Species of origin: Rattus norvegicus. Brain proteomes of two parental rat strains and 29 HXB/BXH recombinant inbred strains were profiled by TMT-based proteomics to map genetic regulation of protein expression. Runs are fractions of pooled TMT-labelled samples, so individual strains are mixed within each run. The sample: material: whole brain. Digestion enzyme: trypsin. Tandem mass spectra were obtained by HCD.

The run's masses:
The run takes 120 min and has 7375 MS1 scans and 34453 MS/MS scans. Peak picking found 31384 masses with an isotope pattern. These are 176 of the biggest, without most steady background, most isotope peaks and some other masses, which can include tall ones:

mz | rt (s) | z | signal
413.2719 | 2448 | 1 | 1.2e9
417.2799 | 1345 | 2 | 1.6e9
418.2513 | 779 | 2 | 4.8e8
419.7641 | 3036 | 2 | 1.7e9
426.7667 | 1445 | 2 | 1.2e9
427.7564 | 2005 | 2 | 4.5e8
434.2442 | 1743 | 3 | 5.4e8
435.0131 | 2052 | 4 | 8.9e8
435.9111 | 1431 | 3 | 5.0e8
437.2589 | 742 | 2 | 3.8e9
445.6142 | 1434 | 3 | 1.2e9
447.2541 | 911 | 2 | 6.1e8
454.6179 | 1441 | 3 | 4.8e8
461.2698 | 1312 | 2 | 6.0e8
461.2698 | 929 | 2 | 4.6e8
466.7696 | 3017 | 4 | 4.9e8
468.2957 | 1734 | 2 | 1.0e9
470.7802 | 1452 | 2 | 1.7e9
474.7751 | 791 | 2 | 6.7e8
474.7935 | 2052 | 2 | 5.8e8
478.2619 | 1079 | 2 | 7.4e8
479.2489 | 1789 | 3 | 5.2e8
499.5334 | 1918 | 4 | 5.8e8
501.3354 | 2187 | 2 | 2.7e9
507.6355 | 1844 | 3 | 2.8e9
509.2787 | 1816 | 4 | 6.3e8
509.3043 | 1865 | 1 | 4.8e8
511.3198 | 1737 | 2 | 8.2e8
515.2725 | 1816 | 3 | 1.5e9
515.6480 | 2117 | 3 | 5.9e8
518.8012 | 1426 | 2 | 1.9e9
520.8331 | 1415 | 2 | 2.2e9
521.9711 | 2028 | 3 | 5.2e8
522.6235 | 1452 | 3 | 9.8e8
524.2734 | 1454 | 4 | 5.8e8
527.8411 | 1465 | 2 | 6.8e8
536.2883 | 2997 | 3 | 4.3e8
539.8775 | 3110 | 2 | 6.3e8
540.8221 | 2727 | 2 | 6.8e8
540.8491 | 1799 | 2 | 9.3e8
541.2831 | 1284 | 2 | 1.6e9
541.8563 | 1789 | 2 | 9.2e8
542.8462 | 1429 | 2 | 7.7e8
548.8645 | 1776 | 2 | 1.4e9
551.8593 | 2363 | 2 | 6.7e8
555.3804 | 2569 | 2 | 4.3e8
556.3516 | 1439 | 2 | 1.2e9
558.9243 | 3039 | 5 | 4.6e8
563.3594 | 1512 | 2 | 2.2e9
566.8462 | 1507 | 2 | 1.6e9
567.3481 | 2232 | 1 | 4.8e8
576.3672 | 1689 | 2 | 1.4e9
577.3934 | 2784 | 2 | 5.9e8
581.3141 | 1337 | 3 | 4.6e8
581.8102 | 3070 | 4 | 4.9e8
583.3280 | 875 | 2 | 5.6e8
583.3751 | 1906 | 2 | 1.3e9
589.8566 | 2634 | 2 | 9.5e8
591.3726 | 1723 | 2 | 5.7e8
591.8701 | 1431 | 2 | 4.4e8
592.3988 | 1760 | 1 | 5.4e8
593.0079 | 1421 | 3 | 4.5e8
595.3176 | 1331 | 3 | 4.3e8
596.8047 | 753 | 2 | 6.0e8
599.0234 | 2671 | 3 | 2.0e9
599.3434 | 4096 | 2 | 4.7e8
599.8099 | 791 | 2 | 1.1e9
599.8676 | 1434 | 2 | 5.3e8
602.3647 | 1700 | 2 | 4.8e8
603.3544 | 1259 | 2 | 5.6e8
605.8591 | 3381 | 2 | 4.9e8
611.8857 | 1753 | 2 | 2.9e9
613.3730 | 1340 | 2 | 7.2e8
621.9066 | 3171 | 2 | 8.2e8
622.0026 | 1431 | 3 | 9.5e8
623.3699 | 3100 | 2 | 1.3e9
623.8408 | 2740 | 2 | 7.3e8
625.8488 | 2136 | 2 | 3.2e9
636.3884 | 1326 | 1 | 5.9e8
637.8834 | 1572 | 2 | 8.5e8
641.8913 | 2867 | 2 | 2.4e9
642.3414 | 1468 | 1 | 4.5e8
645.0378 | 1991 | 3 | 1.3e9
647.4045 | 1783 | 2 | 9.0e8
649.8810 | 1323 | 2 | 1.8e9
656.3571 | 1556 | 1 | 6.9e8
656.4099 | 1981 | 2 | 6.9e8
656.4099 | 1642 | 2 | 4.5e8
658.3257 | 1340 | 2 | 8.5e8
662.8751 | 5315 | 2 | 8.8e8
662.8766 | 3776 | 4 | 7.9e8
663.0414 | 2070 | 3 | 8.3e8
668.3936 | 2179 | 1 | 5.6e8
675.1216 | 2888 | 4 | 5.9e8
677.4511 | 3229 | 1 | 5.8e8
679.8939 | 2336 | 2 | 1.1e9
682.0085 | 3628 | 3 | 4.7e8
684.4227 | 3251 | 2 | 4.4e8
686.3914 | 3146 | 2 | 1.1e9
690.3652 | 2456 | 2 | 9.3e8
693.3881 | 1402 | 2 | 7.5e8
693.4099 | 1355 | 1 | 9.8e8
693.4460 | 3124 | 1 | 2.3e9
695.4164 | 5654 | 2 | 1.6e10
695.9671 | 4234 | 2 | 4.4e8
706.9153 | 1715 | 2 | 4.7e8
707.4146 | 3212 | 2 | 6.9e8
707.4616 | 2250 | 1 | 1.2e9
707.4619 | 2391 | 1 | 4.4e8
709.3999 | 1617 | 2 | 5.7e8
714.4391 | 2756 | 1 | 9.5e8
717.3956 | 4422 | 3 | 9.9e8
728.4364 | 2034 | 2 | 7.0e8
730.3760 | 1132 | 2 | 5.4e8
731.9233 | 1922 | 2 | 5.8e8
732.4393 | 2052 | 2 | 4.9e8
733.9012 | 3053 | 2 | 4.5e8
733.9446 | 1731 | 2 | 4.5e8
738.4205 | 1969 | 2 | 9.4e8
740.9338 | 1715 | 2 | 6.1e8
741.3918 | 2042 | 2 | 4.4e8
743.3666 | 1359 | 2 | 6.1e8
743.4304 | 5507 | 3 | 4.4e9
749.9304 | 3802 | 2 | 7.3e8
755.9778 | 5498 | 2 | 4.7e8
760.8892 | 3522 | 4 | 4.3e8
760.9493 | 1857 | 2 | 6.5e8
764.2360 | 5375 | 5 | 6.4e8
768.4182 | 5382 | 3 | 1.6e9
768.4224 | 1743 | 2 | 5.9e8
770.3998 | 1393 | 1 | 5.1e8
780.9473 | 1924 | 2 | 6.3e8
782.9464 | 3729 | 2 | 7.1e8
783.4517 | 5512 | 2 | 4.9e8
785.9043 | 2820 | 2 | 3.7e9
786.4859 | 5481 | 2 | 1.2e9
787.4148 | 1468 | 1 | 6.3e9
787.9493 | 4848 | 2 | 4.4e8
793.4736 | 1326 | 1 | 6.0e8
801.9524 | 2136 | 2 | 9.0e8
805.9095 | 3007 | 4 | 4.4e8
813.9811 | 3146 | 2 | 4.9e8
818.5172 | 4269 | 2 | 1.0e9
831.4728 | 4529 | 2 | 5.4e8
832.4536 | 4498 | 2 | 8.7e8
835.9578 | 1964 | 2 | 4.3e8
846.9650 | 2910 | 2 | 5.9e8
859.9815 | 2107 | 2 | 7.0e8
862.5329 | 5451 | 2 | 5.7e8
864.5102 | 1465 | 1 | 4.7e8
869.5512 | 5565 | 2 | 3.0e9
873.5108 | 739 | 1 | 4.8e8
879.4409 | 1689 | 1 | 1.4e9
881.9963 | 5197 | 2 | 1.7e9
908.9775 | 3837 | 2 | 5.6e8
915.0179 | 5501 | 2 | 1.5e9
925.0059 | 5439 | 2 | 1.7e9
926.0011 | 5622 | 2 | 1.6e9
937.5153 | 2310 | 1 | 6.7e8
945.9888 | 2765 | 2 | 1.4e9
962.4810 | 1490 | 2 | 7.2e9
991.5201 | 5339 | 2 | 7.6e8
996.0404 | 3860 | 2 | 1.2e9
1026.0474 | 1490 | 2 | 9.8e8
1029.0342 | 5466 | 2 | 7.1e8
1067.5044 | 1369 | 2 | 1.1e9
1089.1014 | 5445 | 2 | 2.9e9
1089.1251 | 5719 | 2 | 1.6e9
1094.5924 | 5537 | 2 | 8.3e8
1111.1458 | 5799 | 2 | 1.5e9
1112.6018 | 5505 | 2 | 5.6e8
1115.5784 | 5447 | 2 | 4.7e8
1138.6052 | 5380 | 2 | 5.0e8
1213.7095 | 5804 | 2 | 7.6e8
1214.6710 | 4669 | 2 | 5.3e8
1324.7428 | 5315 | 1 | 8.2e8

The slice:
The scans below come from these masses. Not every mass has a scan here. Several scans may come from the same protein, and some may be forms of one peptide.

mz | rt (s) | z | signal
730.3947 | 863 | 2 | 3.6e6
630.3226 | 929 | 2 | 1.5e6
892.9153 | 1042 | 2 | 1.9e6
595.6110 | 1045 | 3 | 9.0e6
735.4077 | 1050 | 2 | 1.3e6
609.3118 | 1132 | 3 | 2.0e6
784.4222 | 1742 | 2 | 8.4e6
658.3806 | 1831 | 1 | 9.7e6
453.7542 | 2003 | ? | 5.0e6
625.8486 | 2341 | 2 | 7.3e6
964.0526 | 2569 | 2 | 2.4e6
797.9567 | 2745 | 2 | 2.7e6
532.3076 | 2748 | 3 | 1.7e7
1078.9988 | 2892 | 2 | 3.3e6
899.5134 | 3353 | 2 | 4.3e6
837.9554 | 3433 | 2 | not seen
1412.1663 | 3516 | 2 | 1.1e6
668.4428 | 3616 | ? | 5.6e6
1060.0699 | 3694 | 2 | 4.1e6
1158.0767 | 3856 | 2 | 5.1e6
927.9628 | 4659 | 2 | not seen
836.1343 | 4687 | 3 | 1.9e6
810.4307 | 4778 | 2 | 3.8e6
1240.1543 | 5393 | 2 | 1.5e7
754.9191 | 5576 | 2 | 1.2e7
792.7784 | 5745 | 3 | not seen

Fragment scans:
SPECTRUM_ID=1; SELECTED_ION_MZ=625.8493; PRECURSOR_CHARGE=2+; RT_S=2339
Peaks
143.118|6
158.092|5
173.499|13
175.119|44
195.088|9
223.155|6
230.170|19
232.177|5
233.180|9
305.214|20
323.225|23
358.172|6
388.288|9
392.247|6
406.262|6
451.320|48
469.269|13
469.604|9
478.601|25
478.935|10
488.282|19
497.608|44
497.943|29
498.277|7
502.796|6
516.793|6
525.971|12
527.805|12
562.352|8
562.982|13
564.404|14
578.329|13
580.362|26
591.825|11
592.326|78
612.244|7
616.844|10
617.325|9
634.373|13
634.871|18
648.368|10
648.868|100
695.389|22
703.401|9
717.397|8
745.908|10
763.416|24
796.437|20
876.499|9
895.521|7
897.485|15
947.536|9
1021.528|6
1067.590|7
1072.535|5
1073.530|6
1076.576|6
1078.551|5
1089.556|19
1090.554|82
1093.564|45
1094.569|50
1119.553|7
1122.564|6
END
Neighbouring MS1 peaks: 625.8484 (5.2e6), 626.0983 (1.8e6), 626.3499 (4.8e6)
Interpreted peaks: y1-NH3 = 158.092; y1 = 175.119; whole tag = 305.214; y3-NH3 = 358.172; b1 = 392.247; y4 = 488.282; parent-H2O 2+ = 616.844; y5 = 617.325; b3 = 634.373; b4 = 763.416; b5 = 876.499; b6 = 947.536; b7 = 1076.576
Putative peptide: (tmtpro)-SIEEIAER
Chance of being right: 90%

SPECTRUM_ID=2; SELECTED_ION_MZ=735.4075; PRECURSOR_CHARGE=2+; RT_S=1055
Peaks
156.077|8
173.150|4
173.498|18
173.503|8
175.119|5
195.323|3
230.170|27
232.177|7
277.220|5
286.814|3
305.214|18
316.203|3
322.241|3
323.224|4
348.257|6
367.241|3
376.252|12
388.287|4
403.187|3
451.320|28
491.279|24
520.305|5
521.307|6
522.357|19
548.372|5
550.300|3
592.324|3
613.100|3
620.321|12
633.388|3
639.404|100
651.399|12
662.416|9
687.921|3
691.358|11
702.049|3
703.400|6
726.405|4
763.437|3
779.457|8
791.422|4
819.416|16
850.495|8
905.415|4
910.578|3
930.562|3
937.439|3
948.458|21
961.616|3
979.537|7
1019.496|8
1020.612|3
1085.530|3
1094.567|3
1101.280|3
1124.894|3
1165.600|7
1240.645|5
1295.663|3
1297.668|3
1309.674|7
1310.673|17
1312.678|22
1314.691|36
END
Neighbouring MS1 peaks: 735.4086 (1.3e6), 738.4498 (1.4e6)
Interpreted peaks: whole tag = 305.214; a1 = 348.257; b1 = 376.252; y1 = 451.320; b2 = 491.279; y2 = 522.357; a3 = 592.324; b3 = 620.321; y3-H2O = 633.388; y3 = 651.399; b4 = 691.358; parent-H2O 2+ = 726.405; y4 = 779.457; a5 = 791.422; b5 = 819.416; y5 = 850.495; b6 = 948.458; y6 = 979.537; b7 = 1019.496; y7 = 1094.567
Putative peptide: (tmtpro)-ADEAQEAK(tmtpro)
Chance of being right: 98%

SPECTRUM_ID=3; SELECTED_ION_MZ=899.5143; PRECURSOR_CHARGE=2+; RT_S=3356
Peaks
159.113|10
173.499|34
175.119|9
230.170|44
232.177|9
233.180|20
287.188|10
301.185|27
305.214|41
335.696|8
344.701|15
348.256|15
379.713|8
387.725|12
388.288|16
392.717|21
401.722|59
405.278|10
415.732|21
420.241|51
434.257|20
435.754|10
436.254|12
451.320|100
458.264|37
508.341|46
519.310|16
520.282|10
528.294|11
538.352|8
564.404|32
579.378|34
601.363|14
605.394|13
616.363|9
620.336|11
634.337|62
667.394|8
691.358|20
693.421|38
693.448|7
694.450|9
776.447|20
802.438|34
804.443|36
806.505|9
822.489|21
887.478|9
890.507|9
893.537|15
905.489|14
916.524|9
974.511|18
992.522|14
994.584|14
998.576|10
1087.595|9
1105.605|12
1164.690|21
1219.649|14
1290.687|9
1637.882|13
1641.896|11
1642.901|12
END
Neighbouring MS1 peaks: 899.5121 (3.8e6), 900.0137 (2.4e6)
Interpreted peaks: whole tag = 305.214; b1 = 420.241; y1 = 451.320; y2 = 508.341; b2 = 519.310; y3 = 579.378; b3 = 634.337; b4 = 691.358; y4 = 693.421; a5 = 776.447; b5 = 804.443; y5 = 806.505; b6-H2O = 887.478; parent-H2O 2+ = 890.507; y6 = 893.537; b6 = 905.489; b7-H2O = 974.511; b7 = 992.522; y7 = 994.584; b8-H2O = 1087.595; b8 = 1105.605; y9 = 1164.690; b9 = 1219.649; b10 = 1290.687
Putative peptide: (tmtpro)-DVDGLTSINAGK(tmtpro)
Chance of being right: 99%

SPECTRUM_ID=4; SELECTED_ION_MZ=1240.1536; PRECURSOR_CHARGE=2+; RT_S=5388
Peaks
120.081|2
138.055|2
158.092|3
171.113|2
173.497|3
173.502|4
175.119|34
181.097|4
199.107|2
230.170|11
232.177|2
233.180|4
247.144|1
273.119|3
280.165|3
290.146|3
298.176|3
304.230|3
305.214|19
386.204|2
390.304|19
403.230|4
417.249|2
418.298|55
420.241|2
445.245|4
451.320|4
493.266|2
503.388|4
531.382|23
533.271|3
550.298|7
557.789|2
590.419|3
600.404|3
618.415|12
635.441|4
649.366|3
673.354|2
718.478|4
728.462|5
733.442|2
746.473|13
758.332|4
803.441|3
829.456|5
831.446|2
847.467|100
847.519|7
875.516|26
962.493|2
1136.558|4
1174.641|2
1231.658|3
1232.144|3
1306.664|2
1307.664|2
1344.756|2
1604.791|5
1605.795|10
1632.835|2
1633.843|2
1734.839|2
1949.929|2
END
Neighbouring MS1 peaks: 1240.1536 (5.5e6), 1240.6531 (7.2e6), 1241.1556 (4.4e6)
Interpreted peaks: imm. F = 120.081; y1-NH3 = 158.092; int GI = 171.113; y1 = 175.119; int PT-H2O = 181.097; int PT = 199.107; int VF = 247.144; y2-NH3 = 273.119; int PTV-H2O = 280.165; y2 = 290.146; int PTV = 298.176; whole tag = 305.214; y3-NH3 = 386.204; a1 = 390.304; y3 = 403.230; b1 = 418.298; int PTVF = 445.245; a2 = 503.388; b2 = 531.382; y4-NH3 = 533.271; y4 = 550.298; a3 = 590.419; b3-H2O = 600.404; b3 = 618.415; y5 = 649.366; int PTVFLD = 673.354; a4 = 718.478; b4-H2O = 728.462; b4 = 746.473; y7-H2O = 829.456; y7 = 847.467; a5 = 847.519; b5 = 875.516; y8 = 962.493; y10 = 1136.558; y12 = 1306.664; y12 isotope = 1307.664; y15 = 1604.791; b13 = 1632.835; b13 isotope = 1633.843
Putative peptide: (tmtpro)-LLSQEPSNGISSDPTVFLDR
Chance of being right: 99%

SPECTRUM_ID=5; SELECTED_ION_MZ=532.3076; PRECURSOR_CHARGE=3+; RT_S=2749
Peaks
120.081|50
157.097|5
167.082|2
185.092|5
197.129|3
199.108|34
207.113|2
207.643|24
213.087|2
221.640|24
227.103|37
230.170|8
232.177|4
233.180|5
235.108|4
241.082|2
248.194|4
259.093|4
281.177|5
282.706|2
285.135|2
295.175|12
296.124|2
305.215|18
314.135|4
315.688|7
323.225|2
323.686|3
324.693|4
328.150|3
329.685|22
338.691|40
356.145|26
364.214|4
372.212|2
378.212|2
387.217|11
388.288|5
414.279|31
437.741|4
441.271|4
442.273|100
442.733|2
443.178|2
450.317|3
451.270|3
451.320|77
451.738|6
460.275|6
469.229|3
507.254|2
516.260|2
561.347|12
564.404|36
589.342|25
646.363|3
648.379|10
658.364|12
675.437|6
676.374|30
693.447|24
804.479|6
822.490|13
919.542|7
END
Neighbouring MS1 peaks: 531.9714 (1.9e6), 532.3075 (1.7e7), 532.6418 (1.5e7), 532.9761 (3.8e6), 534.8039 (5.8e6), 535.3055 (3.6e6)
Interpreted peaks: imm. F = 120.081; int SP-CO = 157.097; int SP-H2O = 167.082; int SP = 185.092; int PE-CO = 199.108; int FS-CO = 207.113; b1 2+ = 221.640; int PE = 227.103; int FS = 235.108; int EE-H2O = 241.082; int EE = 259.093; y2 2+ = 282.706; b2 2+ = 295.175; int SPE-H2O = 296.124; whole tag = 305.215; int SPE = 314.135; b3-H2O 2+ = 329.685; b3 2+ = 338.691; int PEE = 356.145; b4-H2O 2+ = 378.212; b4 2+ = 387.217; a1 = 414.279; b1 = 442.273; b5-H2O 2+ = 442.733; int SPEE = 443.178; y5-H2O 2+ = 451.270; y1 = 451.320; b5 2+ = 451.738; y5 2+ = 460.275; int PEEL = 469.229; b6-H2O 2+ = 507.254; b6 2+ = 516.260; a2 = 561.347; y2 = 564.404; b2 = 589.342; a3 = 648.379; b3-H2O = 658.364; y3-H2O = 675.437; b3 = 676.374; y3 = 693.447; y4-H2O = 804.479; y4 = 822.490; y5 = 919.542
Putative peptide: (tmtpro)-HFSPEELK(tmtpro)
Chance of being right: 99%

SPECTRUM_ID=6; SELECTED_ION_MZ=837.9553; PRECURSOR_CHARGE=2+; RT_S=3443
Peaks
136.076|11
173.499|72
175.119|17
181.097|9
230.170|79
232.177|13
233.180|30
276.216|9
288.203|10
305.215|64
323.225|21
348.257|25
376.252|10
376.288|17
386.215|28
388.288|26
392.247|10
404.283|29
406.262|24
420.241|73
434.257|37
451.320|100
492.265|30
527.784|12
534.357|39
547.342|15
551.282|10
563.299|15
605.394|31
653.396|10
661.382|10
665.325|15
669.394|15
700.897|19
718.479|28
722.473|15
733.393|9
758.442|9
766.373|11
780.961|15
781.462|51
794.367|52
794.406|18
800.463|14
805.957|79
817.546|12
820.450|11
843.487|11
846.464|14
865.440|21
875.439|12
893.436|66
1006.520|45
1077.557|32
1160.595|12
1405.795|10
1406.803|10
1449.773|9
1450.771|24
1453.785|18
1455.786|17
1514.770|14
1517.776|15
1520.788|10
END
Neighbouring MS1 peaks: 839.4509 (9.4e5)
Interpreted peaks: whole tag = 305.215; a1 = 392.247; b1 = 420.241; y1 = 451.320; y2-CH4SO = 534.357; b2 = 551.282; y3-CH4SO = 605.394; b3 = 665.325; y3 = 669.394; y4-CH4SO = 718.479; a4 = 766.373; b4 = 794.367; parent-CH4SO 2+ = 805.957; y5-CH4SO = 817.546; a5 = 865.440; b5 = 893.436; b6 = 1006.520; b7 = 1077.557; b8-CH4SO = 1160.595
Putative peptide: (tmtpro)-DMNEVLAM(ox)K(tmtpro)
Chance of being right: 99%

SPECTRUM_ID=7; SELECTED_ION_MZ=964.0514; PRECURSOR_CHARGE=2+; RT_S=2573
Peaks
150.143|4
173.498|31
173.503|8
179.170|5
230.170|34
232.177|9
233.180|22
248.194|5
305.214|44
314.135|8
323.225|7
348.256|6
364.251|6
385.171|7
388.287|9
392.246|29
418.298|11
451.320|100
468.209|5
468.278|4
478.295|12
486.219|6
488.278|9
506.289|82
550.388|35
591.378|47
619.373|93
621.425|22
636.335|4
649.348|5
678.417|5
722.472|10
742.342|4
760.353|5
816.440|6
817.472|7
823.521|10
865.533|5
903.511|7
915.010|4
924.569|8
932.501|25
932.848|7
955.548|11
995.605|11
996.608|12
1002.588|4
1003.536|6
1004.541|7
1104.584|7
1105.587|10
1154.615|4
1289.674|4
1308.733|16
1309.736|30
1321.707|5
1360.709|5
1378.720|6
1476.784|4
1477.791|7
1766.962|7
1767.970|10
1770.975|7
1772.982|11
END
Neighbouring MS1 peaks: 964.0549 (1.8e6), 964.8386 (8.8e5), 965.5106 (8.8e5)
Interpreted peaks: whole tag = 305.214; int PTD = 314.135; a1 = 364.251; int PTDA = 385.171; b1 = 392.246; y1 = 451.320; a2 = 478.295; int PTDAT = 486.219; b2-H2O = 488.278; b2 = 506.289; y2 = 550.388; a3 = 591.378; b3 = 619.373; y3 = 621.425; y4 = 722.472; b5 = 817.472; y5 = 823.521; y6 = 924.569; b6 = 932.501; parent-NH3 2+ = 955.548; y7 = 995.605; y7 isotope = 996.608; b7 = 1003.536; b7 isotope = 1004.541; b8 = 1104.584; y10 = 1308.733; b12 = 1476.784; b12 isotope = 1477.791
Putative peptide: (tmtpro)-SNLPTDATTTAVK(tmtpro)
Chance of being right: 99%

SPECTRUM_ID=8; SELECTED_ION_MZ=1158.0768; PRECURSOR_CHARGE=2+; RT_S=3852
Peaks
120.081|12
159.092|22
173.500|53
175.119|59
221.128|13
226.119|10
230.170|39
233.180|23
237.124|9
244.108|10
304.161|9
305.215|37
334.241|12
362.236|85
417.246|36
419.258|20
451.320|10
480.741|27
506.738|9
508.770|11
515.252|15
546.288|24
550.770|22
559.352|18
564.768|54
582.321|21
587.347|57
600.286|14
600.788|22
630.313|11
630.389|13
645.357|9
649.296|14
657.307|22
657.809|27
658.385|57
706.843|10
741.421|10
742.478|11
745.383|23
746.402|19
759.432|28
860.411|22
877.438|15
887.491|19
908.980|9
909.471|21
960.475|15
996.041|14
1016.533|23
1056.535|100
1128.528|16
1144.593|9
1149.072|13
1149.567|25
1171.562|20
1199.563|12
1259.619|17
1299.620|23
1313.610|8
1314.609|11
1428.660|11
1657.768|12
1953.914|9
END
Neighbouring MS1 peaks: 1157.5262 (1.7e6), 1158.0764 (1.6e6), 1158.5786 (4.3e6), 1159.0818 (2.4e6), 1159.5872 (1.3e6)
Interpreted peaks: imm. F = 120.081; y1 = 175.119; int PQ = 226.119; y2 = 304.161; whole tag = 305.215; a1 = 334.241; b1 = 362.236; y3 = 417.246; y4 = 546.288; a3 = 559.352; b3 = 587.347; a4 = 630.389; y5 = 645.357; b4 = 658.385; b5-H2O = 741.421; y6 = 746.402; b5 = 759.432; b6 = 887.491; y7 = 909.471; b7 = 1016.533; y8 = 1056.535; b8 = 1144.593; parent-H2O 2+ = 1149.072; parent-NH3 2+ = 1149.567; y9 = 1171.562; b9 = 1259.619; y10 = 1299.620; y11 = 1428.660; y13 = 1657.768; y16 = 1953.914
Putative peptide: (tmtpro)-GPQATQEQDFYTVELER
Chance of being right: 99%

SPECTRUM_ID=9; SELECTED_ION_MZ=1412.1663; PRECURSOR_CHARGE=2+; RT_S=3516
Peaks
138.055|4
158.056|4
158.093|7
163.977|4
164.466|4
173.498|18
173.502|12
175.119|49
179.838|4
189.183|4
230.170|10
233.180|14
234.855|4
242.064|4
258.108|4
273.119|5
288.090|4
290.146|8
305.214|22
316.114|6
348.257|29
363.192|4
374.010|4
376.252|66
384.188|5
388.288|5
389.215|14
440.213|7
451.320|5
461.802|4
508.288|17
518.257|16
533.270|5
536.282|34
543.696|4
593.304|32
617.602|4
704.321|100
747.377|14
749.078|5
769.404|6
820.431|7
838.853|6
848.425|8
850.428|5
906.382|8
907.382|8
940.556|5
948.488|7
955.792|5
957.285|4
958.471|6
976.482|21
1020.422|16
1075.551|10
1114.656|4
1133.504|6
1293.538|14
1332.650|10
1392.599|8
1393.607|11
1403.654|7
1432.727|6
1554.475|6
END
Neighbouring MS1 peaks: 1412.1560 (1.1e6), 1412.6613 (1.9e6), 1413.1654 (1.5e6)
Interpreted peaks: y1-NH3 = 158.093; y1 = 175.119; int QE = 258.108; y2-NH3 = 273.119; y2 = 290.146; whole tag = 305.214; int GEE = 316.114; a1 = 348.257; b1 = 376.252; int PGTQ = 384.188; y3 = 389.215; a2 = 508.288; y4 = 518.257; b2 = 536.282; b3 = 593.304; y6 = 704.321; b5 = 747.377; a6 = 820.431; b6 = 848.425; y8 = 906.382; y8 isotope = 907.382; a7 = 948.488; b7-H2O = 958.471; b7 = 976.482; y9 = 1020.422; b8 = 1075.551; y10 = 1133.504; y11 = 1293.538; b10 = 1332.650; y12 = 1392.599; y12 isotope = 1393.607; parent-NH3 2+ = 1403.654
Putative peptide: (tmtpro)-AC(cam)GPGTQVQEVVC(cam)INSDGEEVDR
Chance of being right: 99%

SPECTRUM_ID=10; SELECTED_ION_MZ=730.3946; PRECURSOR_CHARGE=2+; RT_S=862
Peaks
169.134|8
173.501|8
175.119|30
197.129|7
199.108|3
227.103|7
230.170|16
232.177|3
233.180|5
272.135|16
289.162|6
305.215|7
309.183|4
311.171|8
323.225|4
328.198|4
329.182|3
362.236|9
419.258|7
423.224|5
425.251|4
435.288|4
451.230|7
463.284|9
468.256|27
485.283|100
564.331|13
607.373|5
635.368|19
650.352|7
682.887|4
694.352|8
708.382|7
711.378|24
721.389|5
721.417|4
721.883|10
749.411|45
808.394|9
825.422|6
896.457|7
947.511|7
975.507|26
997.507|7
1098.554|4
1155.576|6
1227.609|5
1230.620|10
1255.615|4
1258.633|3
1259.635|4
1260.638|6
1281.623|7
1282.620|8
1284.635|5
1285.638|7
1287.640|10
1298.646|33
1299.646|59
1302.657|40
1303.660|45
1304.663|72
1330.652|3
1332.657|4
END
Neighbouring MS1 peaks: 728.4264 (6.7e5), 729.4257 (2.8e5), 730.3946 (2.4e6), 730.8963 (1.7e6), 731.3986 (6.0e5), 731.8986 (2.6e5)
Interpreted peaks: int PV-CO = 169.134; y1 = 175.119; int PV = 197.129; int PE-CO = 199.108; int PE = 227.103; y2-NH3 = 272.135; y2 = 289.162; whole tag = 305.215; int PVN = 311.171; b1 = 362.236; int PEPV = 423.224; a2 = 435.288; b2 = 463.284; y4-NH3 = 468.256; y4 = 485.283; b3 = 564.331; a4 = 607.373; b4 = 635.368; y6-NH3 = 694.352; y6 = 711.378; parent-H2O 2+ = 721.389; a5 = 721.417; parent-NH3 2+ = 721.883; b5 = 749.411; y7-NH3 = 808.394; y7 = 825.422; y8 = 896.457; a7 = 947.511; b7 = 975.507; y9 = 997.507; y10 = 1098.554
Putative peptide: (tmtpro)-GTTANPEPVNR
Chance of being right: 99%

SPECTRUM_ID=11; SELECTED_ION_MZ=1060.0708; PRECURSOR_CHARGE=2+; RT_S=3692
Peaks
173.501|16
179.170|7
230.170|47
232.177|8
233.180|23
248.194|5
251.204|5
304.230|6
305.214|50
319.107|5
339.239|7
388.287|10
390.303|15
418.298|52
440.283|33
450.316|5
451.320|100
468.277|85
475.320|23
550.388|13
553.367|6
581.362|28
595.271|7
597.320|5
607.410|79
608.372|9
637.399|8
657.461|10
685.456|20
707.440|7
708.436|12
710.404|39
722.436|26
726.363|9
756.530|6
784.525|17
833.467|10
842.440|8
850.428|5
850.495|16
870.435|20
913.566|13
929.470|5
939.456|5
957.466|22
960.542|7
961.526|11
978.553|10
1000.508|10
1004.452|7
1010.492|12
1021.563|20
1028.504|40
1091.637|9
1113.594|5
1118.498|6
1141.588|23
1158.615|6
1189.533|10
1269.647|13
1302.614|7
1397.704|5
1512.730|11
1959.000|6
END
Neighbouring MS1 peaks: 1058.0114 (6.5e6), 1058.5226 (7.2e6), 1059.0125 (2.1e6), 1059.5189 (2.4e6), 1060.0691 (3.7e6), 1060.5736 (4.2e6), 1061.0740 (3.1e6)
Interpreted peaks: whole tag = 305.214; int C(cam)SA = 319.107; a1 = 440.283; y1 = 451.320; b1 = 468.277; y2 = 550.388; a2 = 553.367; b2 = 581.362; y3 = 607.410; b3 = 710.404; y4 = 722.436; y5-NH3 = 833.467; a4 = 842.440; y5 = 850.495; b4 = 870.435; a5 = 929.470; b5-H2O = 939.456; b5 = 957.466; y6-H2O = 960.542; y6-NH3 = 961.526; y6 = 978.553; a6 = 1000.508; b6-H2O = 1010.492; b6 = 1028.504; y7 = 1091.637; a7 = 1113.594; b7 = 1141.588; b8 = 1269.647; b9 = 1397.704; b10 = 1512.730
Putative peptide: (tmtpro)-YLEC(cam)SALQQDGVK(tmtpro)
Chance of being right: 99%

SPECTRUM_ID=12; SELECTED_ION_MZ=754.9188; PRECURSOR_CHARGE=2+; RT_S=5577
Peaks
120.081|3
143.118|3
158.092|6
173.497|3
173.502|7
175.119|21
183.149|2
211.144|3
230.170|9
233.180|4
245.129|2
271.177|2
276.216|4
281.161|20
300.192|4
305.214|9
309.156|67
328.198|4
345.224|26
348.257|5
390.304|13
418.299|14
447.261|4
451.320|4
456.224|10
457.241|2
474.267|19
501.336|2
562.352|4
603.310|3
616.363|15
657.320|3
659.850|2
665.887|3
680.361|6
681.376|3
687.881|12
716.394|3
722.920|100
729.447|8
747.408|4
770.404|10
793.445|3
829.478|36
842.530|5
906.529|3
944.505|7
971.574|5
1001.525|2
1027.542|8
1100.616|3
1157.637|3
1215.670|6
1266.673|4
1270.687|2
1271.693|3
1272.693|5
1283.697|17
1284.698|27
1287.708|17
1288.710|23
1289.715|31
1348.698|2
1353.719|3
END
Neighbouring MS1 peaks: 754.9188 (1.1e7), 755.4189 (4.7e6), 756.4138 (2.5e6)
Interpreted peaks: y1-NH3 = 158.092; y1 = 175.119; y2-NH3 = 271.177; whole tag = 305.214; y3-NH3 = 328.198; y3 = 345.224; a1 = 390.304; b1 = 418.299; y4-NH3 = 457.241; y4 = 474.267; b2-CH4SO = 501.336; y5 = 603.310; b3-CH4SO = 616.363; b3 = 680.361; y6 = 716.394; parent-CH4SO 2+ = 722.920; b4-CH4SO = 729.447; b4 = 793.445; y7 = 829.478; b5-CH4SO = 842.530; b5 = 906.529; y8 = 944.505; b6-CH4SO = 971.574; y9-CH4SO = 1027.542; b7-CH4SO = 1100.616; b8-CH4SO = 1157.637
Putative peptide: (tmtpro)-LM(ox)DLLEEGLR
Chance of being right: 99%

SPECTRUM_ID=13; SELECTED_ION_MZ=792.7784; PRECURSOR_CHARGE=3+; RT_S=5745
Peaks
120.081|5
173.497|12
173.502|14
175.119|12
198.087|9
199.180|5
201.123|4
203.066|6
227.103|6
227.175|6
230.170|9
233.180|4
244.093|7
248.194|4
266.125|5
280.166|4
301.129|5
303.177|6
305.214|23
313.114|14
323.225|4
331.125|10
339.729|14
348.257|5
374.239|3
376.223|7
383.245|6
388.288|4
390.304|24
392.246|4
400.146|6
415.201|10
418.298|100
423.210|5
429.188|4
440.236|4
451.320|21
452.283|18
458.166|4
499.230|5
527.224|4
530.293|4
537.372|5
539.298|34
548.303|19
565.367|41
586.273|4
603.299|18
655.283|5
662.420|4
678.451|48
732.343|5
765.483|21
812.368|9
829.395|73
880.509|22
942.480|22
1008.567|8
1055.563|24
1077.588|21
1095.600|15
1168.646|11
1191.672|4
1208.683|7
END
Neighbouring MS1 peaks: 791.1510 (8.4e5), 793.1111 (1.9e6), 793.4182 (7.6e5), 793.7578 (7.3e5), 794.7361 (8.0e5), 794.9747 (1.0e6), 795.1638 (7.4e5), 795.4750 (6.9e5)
Interpreted peaks: imm. F = 120.081; y1 = 175.119; int LL-CO = 199.180; int LS = 201.123; int SD = 203.066; int PE = 227.103; int LL = 227.175; int DQ = 244.093; int HQ = 266.125; int YH = 301.129; y2 = 303.177; whole tag = 305.214; int SDQ-H2O = 313.114; int SDQ = 331.125; y6 2+ = 415.201; y3-NH3 = 423.210; int YHQ = 429.188; y3 = 440.236; b1 = 452.283; int PEYH = 527.224; a2 = 537.372; b2 = 565.367; y4-NH3 = 586.273; y4 = 603.299; int PEYHQ = 655.283; b3 = 678.451; y5 = 732.343; b4 = 765.483; y6-NH3 = 812.368; y6 = 829.395; b5 = 880.509; y7 = 942.480; b6 = 1008.567; y8 = 1055.563; b7-H2O = 1077.588; b7 = 1095.600; y9 = 1168.646; b8 = 1208.683
Putative peptide: (tmtpro)-FLLSDQSLLLLPEYHQR
Chance of being right: 99%

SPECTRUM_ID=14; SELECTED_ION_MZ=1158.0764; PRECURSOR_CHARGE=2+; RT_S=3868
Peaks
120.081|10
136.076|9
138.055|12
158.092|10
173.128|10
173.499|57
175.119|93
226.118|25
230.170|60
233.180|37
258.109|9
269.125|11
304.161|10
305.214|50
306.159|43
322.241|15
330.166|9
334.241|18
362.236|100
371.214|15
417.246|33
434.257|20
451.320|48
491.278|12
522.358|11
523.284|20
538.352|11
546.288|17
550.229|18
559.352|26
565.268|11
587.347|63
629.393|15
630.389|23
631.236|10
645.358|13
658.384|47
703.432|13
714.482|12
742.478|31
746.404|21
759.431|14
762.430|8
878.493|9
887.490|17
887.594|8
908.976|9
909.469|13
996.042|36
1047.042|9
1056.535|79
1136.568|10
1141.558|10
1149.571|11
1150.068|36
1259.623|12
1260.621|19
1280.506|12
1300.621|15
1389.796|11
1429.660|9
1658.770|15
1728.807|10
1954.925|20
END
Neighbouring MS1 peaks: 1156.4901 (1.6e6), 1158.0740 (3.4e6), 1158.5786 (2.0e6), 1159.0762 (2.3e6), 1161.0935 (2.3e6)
The same precursor as scan 8 and at about the same time. The peaks in common include that scan's y1, y2, y3, y4, y5, y6, y7 and y8.
Interpreted peaks: imm. F = 120.081; imm. Y = 136.076; y1-NH3 = 158.092; y1 = 175.119; int PQ = 226.118; int QE = 258.109; y2 = 304.161; whole tag = 305.214; int TVE = 330.166; a1 = 334.241; b1 = 362.236; y3 = 417.246; y4 = 546.288; a3 = 559.352; b3 = 587.347; a4 = 630.389; y5 = 645.358; b4 = 658.384; y6 = 746.404; b5 = 759.431; b6 = 887.490; y7 = 909.469; y8 = 1056.535; parent-NH3 2+ = 1149.571; b9 = 1259.623; y14 = 1728.807
Putative peptide: (tmtpro)-GPQATQEQDFYTVELER
Chance of being right: 99%

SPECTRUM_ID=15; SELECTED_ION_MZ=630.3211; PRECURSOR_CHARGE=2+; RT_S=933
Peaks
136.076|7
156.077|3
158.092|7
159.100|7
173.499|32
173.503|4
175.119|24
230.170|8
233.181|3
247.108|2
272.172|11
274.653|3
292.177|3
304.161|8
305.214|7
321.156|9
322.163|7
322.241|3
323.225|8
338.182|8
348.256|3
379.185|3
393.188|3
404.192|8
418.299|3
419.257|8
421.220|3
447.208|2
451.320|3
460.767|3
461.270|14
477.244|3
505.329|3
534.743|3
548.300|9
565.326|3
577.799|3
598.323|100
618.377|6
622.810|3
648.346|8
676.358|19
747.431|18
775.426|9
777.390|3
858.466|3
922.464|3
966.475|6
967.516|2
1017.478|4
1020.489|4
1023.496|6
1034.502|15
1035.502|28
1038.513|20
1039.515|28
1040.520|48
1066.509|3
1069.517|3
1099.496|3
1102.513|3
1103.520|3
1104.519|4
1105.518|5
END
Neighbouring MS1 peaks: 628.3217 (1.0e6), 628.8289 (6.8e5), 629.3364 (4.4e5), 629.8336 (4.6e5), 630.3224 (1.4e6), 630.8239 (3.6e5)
Interpreted peaks: imm. Y = 136.076; y1-NH3 = 158.092; y1 = 175.119; whole tag = 305.214; y2-NH3 = 321.156; y2 = 338.182; b1 = 419.257; y3-CH4SO = 421.220; b2 = 548.300; parent-CH4SO 2+ = 598.323; y5-CH4SO = 648.346; b3 = 676.358; a4 = 747.431; b4 = 775.426; y6-CH4SO = 777.390; b5-CH4SO = 858.466; b5 = 922.464
Putative peptide: (tmtpro)-NEQVM(ox)YR
Chance of being right: 99%

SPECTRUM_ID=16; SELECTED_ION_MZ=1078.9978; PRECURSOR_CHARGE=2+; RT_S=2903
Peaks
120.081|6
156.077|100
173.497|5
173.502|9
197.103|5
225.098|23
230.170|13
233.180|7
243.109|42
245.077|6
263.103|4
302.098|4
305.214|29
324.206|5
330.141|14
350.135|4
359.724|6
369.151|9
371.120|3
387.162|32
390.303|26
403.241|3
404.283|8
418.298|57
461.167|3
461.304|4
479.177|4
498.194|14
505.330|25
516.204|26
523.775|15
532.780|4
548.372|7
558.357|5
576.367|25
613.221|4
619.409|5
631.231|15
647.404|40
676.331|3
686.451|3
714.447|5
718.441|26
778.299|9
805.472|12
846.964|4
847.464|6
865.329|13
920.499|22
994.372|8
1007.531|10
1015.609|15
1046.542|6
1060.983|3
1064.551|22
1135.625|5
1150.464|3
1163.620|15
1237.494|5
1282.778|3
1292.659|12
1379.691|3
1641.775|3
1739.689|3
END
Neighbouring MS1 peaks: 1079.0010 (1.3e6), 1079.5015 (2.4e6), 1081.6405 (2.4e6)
Interpreted peaks: imm. F = 120.081; y1 = 156.077; y2-H2O = 225.098; y2 = 243.109; int DE = 245.077; int FD = 263.103; int DEG = 302.098; whole tag = 305.214; y3 = 330.141; int SFD = 350.135; y4-H2O = 369.151; y4 = 387.162; a1 = 390.303; b1 = 418.298; int ESFD = 479.177; y5-H2O = 498.194; b2 = 505.330; y5 = 516.204; a3 = 548.372; b3-H2O = 558.357; b3 = 576.367; y6-H2O = 613.221; a4 = 619.409; y6 = 631.231; b4 = 647.404; b5 = 718.441; y7 = 778.299; b6 = 805.472; y8 = 865.329; b7 = 920.499; y9 = 994.372; b8 = 1007.531; b9-H2O = 1046.542; b9 = 1064.551; a10 = 1135.625; y11 = 1150.464; b10 = 1163.620; y12 = 1237.494; b11 = 1292.659; b12 = 1379.691; y18 = 1739.689
Putative peptide: (tmtpro)-ISAAASDSGVESFDEGSSH
Chance of being right: 99%

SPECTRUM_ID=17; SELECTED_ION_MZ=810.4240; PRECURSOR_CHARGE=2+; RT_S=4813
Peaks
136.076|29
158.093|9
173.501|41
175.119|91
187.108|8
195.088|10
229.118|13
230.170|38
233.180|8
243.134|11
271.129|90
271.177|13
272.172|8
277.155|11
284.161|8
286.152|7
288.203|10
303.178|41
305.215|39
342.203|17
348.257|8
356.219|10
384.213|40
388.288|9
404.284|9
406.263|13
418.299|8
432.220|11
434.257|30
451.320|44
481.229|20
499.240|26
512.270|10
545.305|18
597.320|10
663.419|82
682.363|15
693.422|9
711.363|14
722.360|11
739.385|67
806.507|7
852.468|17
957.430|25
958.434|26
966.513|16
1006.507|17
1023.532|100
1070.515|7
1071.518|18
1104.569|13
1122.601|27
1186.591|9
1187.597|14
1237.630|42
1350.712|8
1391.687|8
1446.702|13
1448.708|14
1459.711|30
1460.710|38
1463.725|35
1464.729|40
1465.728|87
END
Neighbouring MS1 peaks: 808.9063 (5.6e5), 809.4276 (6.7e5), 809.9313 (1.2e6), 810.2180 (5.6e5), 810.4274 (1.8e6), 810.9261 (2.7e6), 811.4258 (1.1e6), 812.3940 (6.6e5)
Interpreted peaks: imm. Y = 136.076; y1-NH3 = 158.093; y1 = 175.119; y2-NH3 = 271.177; y2 = 288.203; whole tag = 305.215; a1 = 406.263; b1 = 434.257; y8 2+ = 512.270; b2 = 597.320; y5 = 663.419; b3 = 711.363; b5 = 957.430; b5 isotope = 958.434; y8-NH3 = 1006.507; y8 = 1023.532; b6 = 1070.515; y9 = 1186.591
Putative peptide: (tmtpro)-EYNMDLYVLR
Chance of being right: 99%

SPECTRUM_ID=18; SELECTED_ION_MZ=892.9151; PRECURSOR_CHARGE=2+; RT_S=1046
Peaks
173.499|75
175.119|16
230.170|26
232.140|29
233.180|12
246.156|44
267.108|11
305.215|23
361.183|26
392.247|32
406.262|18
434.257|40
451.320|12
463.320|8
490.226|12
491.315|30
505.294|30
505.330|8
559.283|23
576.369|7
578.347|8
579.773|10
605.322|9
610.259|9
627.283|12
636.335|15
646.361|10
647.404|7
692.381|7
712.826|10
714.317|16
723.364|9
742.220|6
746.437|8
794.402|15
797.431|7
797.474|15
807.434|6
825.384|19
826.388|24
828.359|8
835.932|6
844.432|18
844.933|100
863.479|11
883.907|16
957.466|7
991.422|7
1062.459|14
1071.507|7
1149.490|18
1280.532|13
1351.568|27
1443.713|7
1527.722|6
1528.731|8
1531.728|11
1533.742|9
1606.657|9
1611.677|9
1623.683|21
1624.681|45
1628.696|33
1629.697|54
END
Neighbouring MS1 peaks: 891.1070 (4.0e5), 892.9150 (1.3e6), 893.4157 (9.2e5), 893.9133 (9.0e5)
Interpreted peaks: y1 = 175.119; y2 = 232.140; whole tag = 305.215; y3 = 361.183; a1 = 406.262; b1 = 434.257; y4 = 490.226; b2 = 505.294; y5-NH3 = 610.259; y5 = 627.283; b3 = 636.335; b10 2+ = 712.826; y6 = 714.317; b4 = 723.364; b5 = 794.402; y7 = 828.359; parent-H2O 2+ = 883.907; b6 = 957.466; y8 = 991.422; y9 = 1062.459; b7 = 1071.507; y10 = 1149.490; y11 = 1280.532; y12 = 1351.568
Putative peptide: (tmtpro)-EAMSAYNSHEEGR
Chance of being right: 99%

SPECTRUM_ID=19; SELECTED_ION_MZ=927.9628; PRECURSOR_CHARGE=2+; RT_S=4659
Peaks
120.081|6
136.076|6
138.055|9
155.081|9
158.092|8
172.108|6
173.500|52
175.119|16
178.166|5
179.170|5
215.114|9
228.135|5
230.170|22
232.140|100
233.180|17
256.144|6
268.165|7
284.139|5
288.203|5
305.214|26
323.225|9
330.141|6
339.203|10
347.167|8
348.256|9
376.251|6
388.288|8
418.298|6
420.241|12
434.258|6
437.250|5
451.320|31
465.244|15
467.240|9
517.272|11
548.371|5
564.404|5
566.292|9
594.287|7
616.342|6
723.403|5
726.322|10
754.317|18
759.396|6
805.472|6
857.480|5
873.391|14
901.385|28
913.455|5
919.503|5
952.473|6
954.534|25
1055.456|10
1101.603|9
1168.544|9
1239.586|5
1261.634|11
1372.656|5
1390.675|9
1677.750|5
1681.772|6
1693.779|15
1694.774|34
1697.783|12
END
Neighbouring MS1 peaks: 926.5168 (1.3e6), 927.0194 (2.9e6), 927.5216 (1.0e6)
Interpreted peaks: imm. F = 120.081; int PG = 155.081; y1-NH3 = 158.092; y1 = 175.119; y2-NH3 = 215.114; int AVG = 228.135; y2 = 232.140; int PGL = 268.165; whole tag = 305.214; y3-NH3 = 330.141; int PGLA = 339.203; y3 = 347.167; y9-H2O 2+ = 420.241; a1 = 437.250; b1 = 465.244; y5 = 517.272; a2 = 566.292; b2 = 594.287; y6 = 616.342; a3 = 726.322; b3 = 754.317; y9 = 857.480; a4 = 873.391; b4 = 901.385; y10 = 954.534; b6 = 1055.456; y11 = 1101.603; b7 = 1168.544; b8 = 1239.586; y12 = 1261.634; y13-H2O = 1372.656; y13 = 1390.675
Putative peptide: (tmtpro)-C(cam)EC(cam)FPGLAVGLDGR
Chance of being right: 99%

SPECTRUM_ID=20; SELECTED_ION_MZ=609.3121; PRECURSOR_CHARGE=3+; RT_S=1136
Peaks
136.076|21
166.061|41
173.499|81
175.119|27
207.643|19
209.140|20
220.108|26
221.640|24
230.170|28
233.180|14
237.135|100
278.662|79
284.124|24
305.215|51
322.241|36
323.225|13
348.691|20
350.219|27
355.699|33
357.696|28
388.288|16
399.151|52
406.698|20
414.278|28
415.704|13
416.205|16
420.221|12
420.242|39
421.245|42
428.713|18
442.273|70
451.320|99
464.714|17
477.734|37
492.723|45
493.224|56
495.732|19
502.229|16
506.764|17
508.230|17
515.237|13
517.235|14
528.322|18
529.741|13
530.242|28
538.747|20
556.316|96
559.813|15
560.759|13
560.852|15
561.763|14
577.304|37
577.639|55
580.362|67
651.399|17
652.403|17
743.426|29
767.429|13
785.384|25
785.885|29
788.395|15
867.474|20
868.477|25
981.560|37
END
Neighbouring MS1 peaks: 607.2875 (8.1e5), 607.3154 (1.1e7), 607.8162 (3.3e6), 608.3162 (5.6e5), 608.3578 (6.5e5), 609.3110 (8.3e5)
Interpreted peaks: imm. Y = 136.076; b1 2+ = 221.640; b2 2+ = 278.662; int PGE = 284.124; whole tag = 305.215; b4 2+ = 355.699; int PGED = 399.151; a1 = 414.278; b5 2+ = 420.221; b1 = 442.273; y1 = 451.320; b6 2+ = 477.734; a2 = 528.322; b2 = 556.316; y2 = 580.362; y3 = 743.426
Putative peptide: (tmtpro)-HNPGEDEYEK(tmtpro)
Chance of being right: 99%

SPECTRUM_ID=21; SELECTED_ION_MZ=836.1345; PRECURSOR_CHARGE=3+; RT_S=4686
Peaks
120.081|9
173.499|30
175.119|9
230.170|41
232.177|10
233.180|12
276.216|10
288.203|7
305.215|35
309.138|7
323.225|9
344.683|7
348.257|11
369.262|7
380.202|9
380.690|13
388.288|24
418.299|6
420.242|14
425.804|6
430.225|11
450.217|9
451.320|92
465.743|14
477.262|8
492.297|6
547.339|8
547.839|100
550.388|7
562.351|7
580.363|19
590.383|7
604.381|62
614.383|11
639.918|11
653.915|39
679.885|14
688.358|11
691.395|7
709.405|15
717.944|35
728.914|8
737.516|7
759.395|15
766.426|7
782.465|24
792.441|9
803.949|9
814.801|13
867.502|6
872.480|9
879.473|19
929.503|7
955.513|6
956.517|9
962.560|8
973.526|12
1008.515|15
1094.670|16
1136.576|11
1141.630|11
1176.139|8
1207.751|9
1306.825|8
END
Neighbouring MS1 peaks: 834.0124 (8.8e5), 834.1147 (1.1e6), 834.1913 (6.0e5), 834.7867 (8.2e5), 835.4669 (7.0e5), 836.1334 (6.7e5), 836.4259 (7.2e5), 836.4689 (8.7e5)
Interpreted peaks: whole tag = 305.215; b1 2+ = 369.262; b2 2+ = 425.804; y1 = 451.320; b4 2+ = 547.839; y2-H2O = 562.351; y2 = 580.363; b5 2+ = 604.381; b6 2+ = 653.915; y3-H2O = 691.395; y3 = 709.405; b7 2+ = 717.944; b1 = 737.516; b8 2+ = 782.465; y4-CH4SO = 792.441; parent-CH4SO 3+ = 814.801; y5-CH4SO = 879.473; b11-NH3 2+ = 955.513; y6-CH4SO = 1008.515; b4 = 1094.670; y7-CH4SO = 1136.576; b5 = 1207.751; b6 = 1306.825
Putative peptide: (tmtpro)-K(tmtpro)LEDLVQESM(ox)EEK(tmtpro)
Chance of being right: 99%

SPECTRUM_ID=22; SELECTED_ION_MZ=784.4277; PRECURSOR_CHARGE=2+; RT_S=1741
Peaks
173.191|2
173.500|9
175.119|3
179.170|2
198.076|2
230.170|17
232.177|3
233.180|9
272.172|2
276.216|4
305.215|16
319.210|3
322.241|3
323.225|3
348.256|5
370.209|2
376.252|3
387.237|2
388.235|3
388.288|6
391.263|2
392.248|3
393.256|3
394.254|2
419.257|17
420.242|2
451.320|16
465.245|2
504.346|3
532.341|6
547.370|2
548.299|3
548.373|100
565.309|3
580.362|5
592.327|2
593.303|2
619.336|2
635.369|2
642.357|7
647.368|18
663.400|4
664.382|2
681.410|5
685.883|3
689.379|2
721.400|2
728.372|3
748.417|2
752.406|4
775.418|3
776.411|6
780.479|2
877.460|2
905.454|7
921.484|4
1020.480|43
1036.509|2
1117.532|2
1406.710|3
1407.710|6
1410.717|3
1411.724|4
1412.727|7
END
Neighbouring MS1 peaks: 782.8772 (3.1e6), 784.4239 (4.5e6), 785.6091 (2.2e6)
Interpreted peaks: whole tag = 305.215; a1 = 391.263; b1 = 419.257; y1 = 451.320; a2 = 504.346; b2 = 532.341; y2 = 548.373; b3 = 647.368; y3 = 663.400; a4 = 748.417; parent-H2O 2+ = 775.418; b4 = 776.411; a5 = 877.460; b5 = 905.454; y5 = 921.484; b6 = 1020.480; y6 = 1036.509; b7 = 1117.532
Putative peptide: (tmtpro)-NLDEEDPK(tmtpro)
Chance of being right: 99%

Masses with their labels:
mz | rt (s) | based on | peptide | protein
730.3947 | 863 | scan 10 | (tmtpro)-GTTANPEPVNR | Cep170b
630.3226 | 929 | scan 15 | (tmtpro)-NEQVM(ox)YR | Prex1
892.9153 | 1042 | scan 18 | (tmtpro)-EAMSAYNSHEEGR | Agl
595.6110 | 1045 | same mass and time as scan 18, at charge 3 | (tmtpro)-EAMSAYNSHEEGR | Agl
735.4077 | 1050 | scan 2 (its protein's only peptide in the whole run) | (tmtpro)-ADEAQEAK(tmtpro) | Mapk8ip1 (rests on one peptide)
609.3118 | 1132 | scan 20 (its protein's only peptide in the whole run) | (tmtpro)-HNPGEDEYEK(tmtpro) | Pik3c2b (rests on one peptide)
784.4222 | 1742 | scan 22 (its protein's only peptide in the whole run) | (tmtpro)-NLDEEDPK(tmtpro) | Dnttip2 (rests on one peptide)
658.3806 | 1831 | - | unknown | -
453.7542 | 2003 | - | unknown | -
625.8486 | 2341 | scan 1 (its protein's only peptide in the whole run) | (tmtpro)-SIEEIAER | Ifi47 (rests on one peptide)
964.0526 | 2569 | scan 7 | (tmtpro)-SNLPTDATTTAVK(tmtpro) | Prex1
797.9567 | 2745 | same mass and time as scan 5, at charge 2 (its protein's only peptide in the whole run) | (tmtpro)-HFSPEELK(tmtpro) | Cryab (rests on one peptide)
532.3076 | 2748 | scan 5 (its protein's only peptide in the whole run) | (tmtpro)-HFSPEELK(tmtpro) | Cryab (rests on one peptide)
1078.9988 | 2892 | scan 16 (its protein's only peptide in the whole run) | (tmtpro)-ISAAASDSGVESFDEGSSH | Eps8 (rests on one peptide)
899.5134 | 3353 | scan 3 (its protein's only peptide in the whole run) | (tmtpro)-DVDGLTSINAGK(tmtpro) | Mthfd1 (rests on one peptide)
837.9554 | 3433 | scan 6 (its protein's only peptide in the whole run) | (tmtpro)-DMNEVLAM(ox)K(tmtpro) | Ankmy2 (rests on one peptide)
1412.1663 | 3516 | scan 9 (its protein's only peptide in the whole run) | (tmtpro)-AC(cam)GPGTQVQEVVC(cam)INSDGEEVDR | Thsd7a (rests on one peptide)
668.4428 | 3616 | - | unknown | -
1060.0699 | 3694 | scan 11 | (tmtpro)-YLEC(cam)SALQQDGVK(tmtpro) | Rhog
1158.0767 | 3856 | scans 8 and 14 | (tmtpro)-GPQATQEQDFYTVELER | RCG56244, isoform CRA_a (A6IBD5)
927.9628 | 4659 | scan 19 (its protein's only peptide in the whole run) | (tmtpro)-C(cam)EC(cam)FPGLAVGLDGR | Fbn1 (rests on one peptide)
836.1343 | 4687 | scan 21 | (tmtpro)-K(tmtpro)LEDLVQESM(ox)EEK(tmtpro) | Dst
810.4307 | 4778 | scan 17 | (tmtpro)-EYNMDLYVLR | RCG56244, isoform CRA_a (A6IBD5)
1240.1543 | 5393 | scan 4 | (tmtpro)-LLSQEPSNGISSDPTVFLDR | Tnpo3
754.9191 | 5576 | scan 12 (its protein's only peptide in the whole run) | (tmtpro)-LM(ox)DLLEEGLR | Rars1 (rests on one peptide)
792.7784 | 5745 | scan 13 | (tmtpro)-FLLSDQSLLLLPEYHQR | Skic2

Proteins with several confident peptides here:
- Scans 7 and 15: 2 peptides of Phosphatidylinositol 3,4,5-trisphosphate-dependent Rac exchanger 1 protein (Prex1, A0A8I6GLR6). These scans cover residues 482-488 and 1503-1515 of its 1646 residues.
- Scans 8, 14 and 17: 2 peptides of RCG56244, isoform CRA_a (rCG_56244, A6IBD5). These scans cover residues 673-689 and 703-712 of its 1023 residues.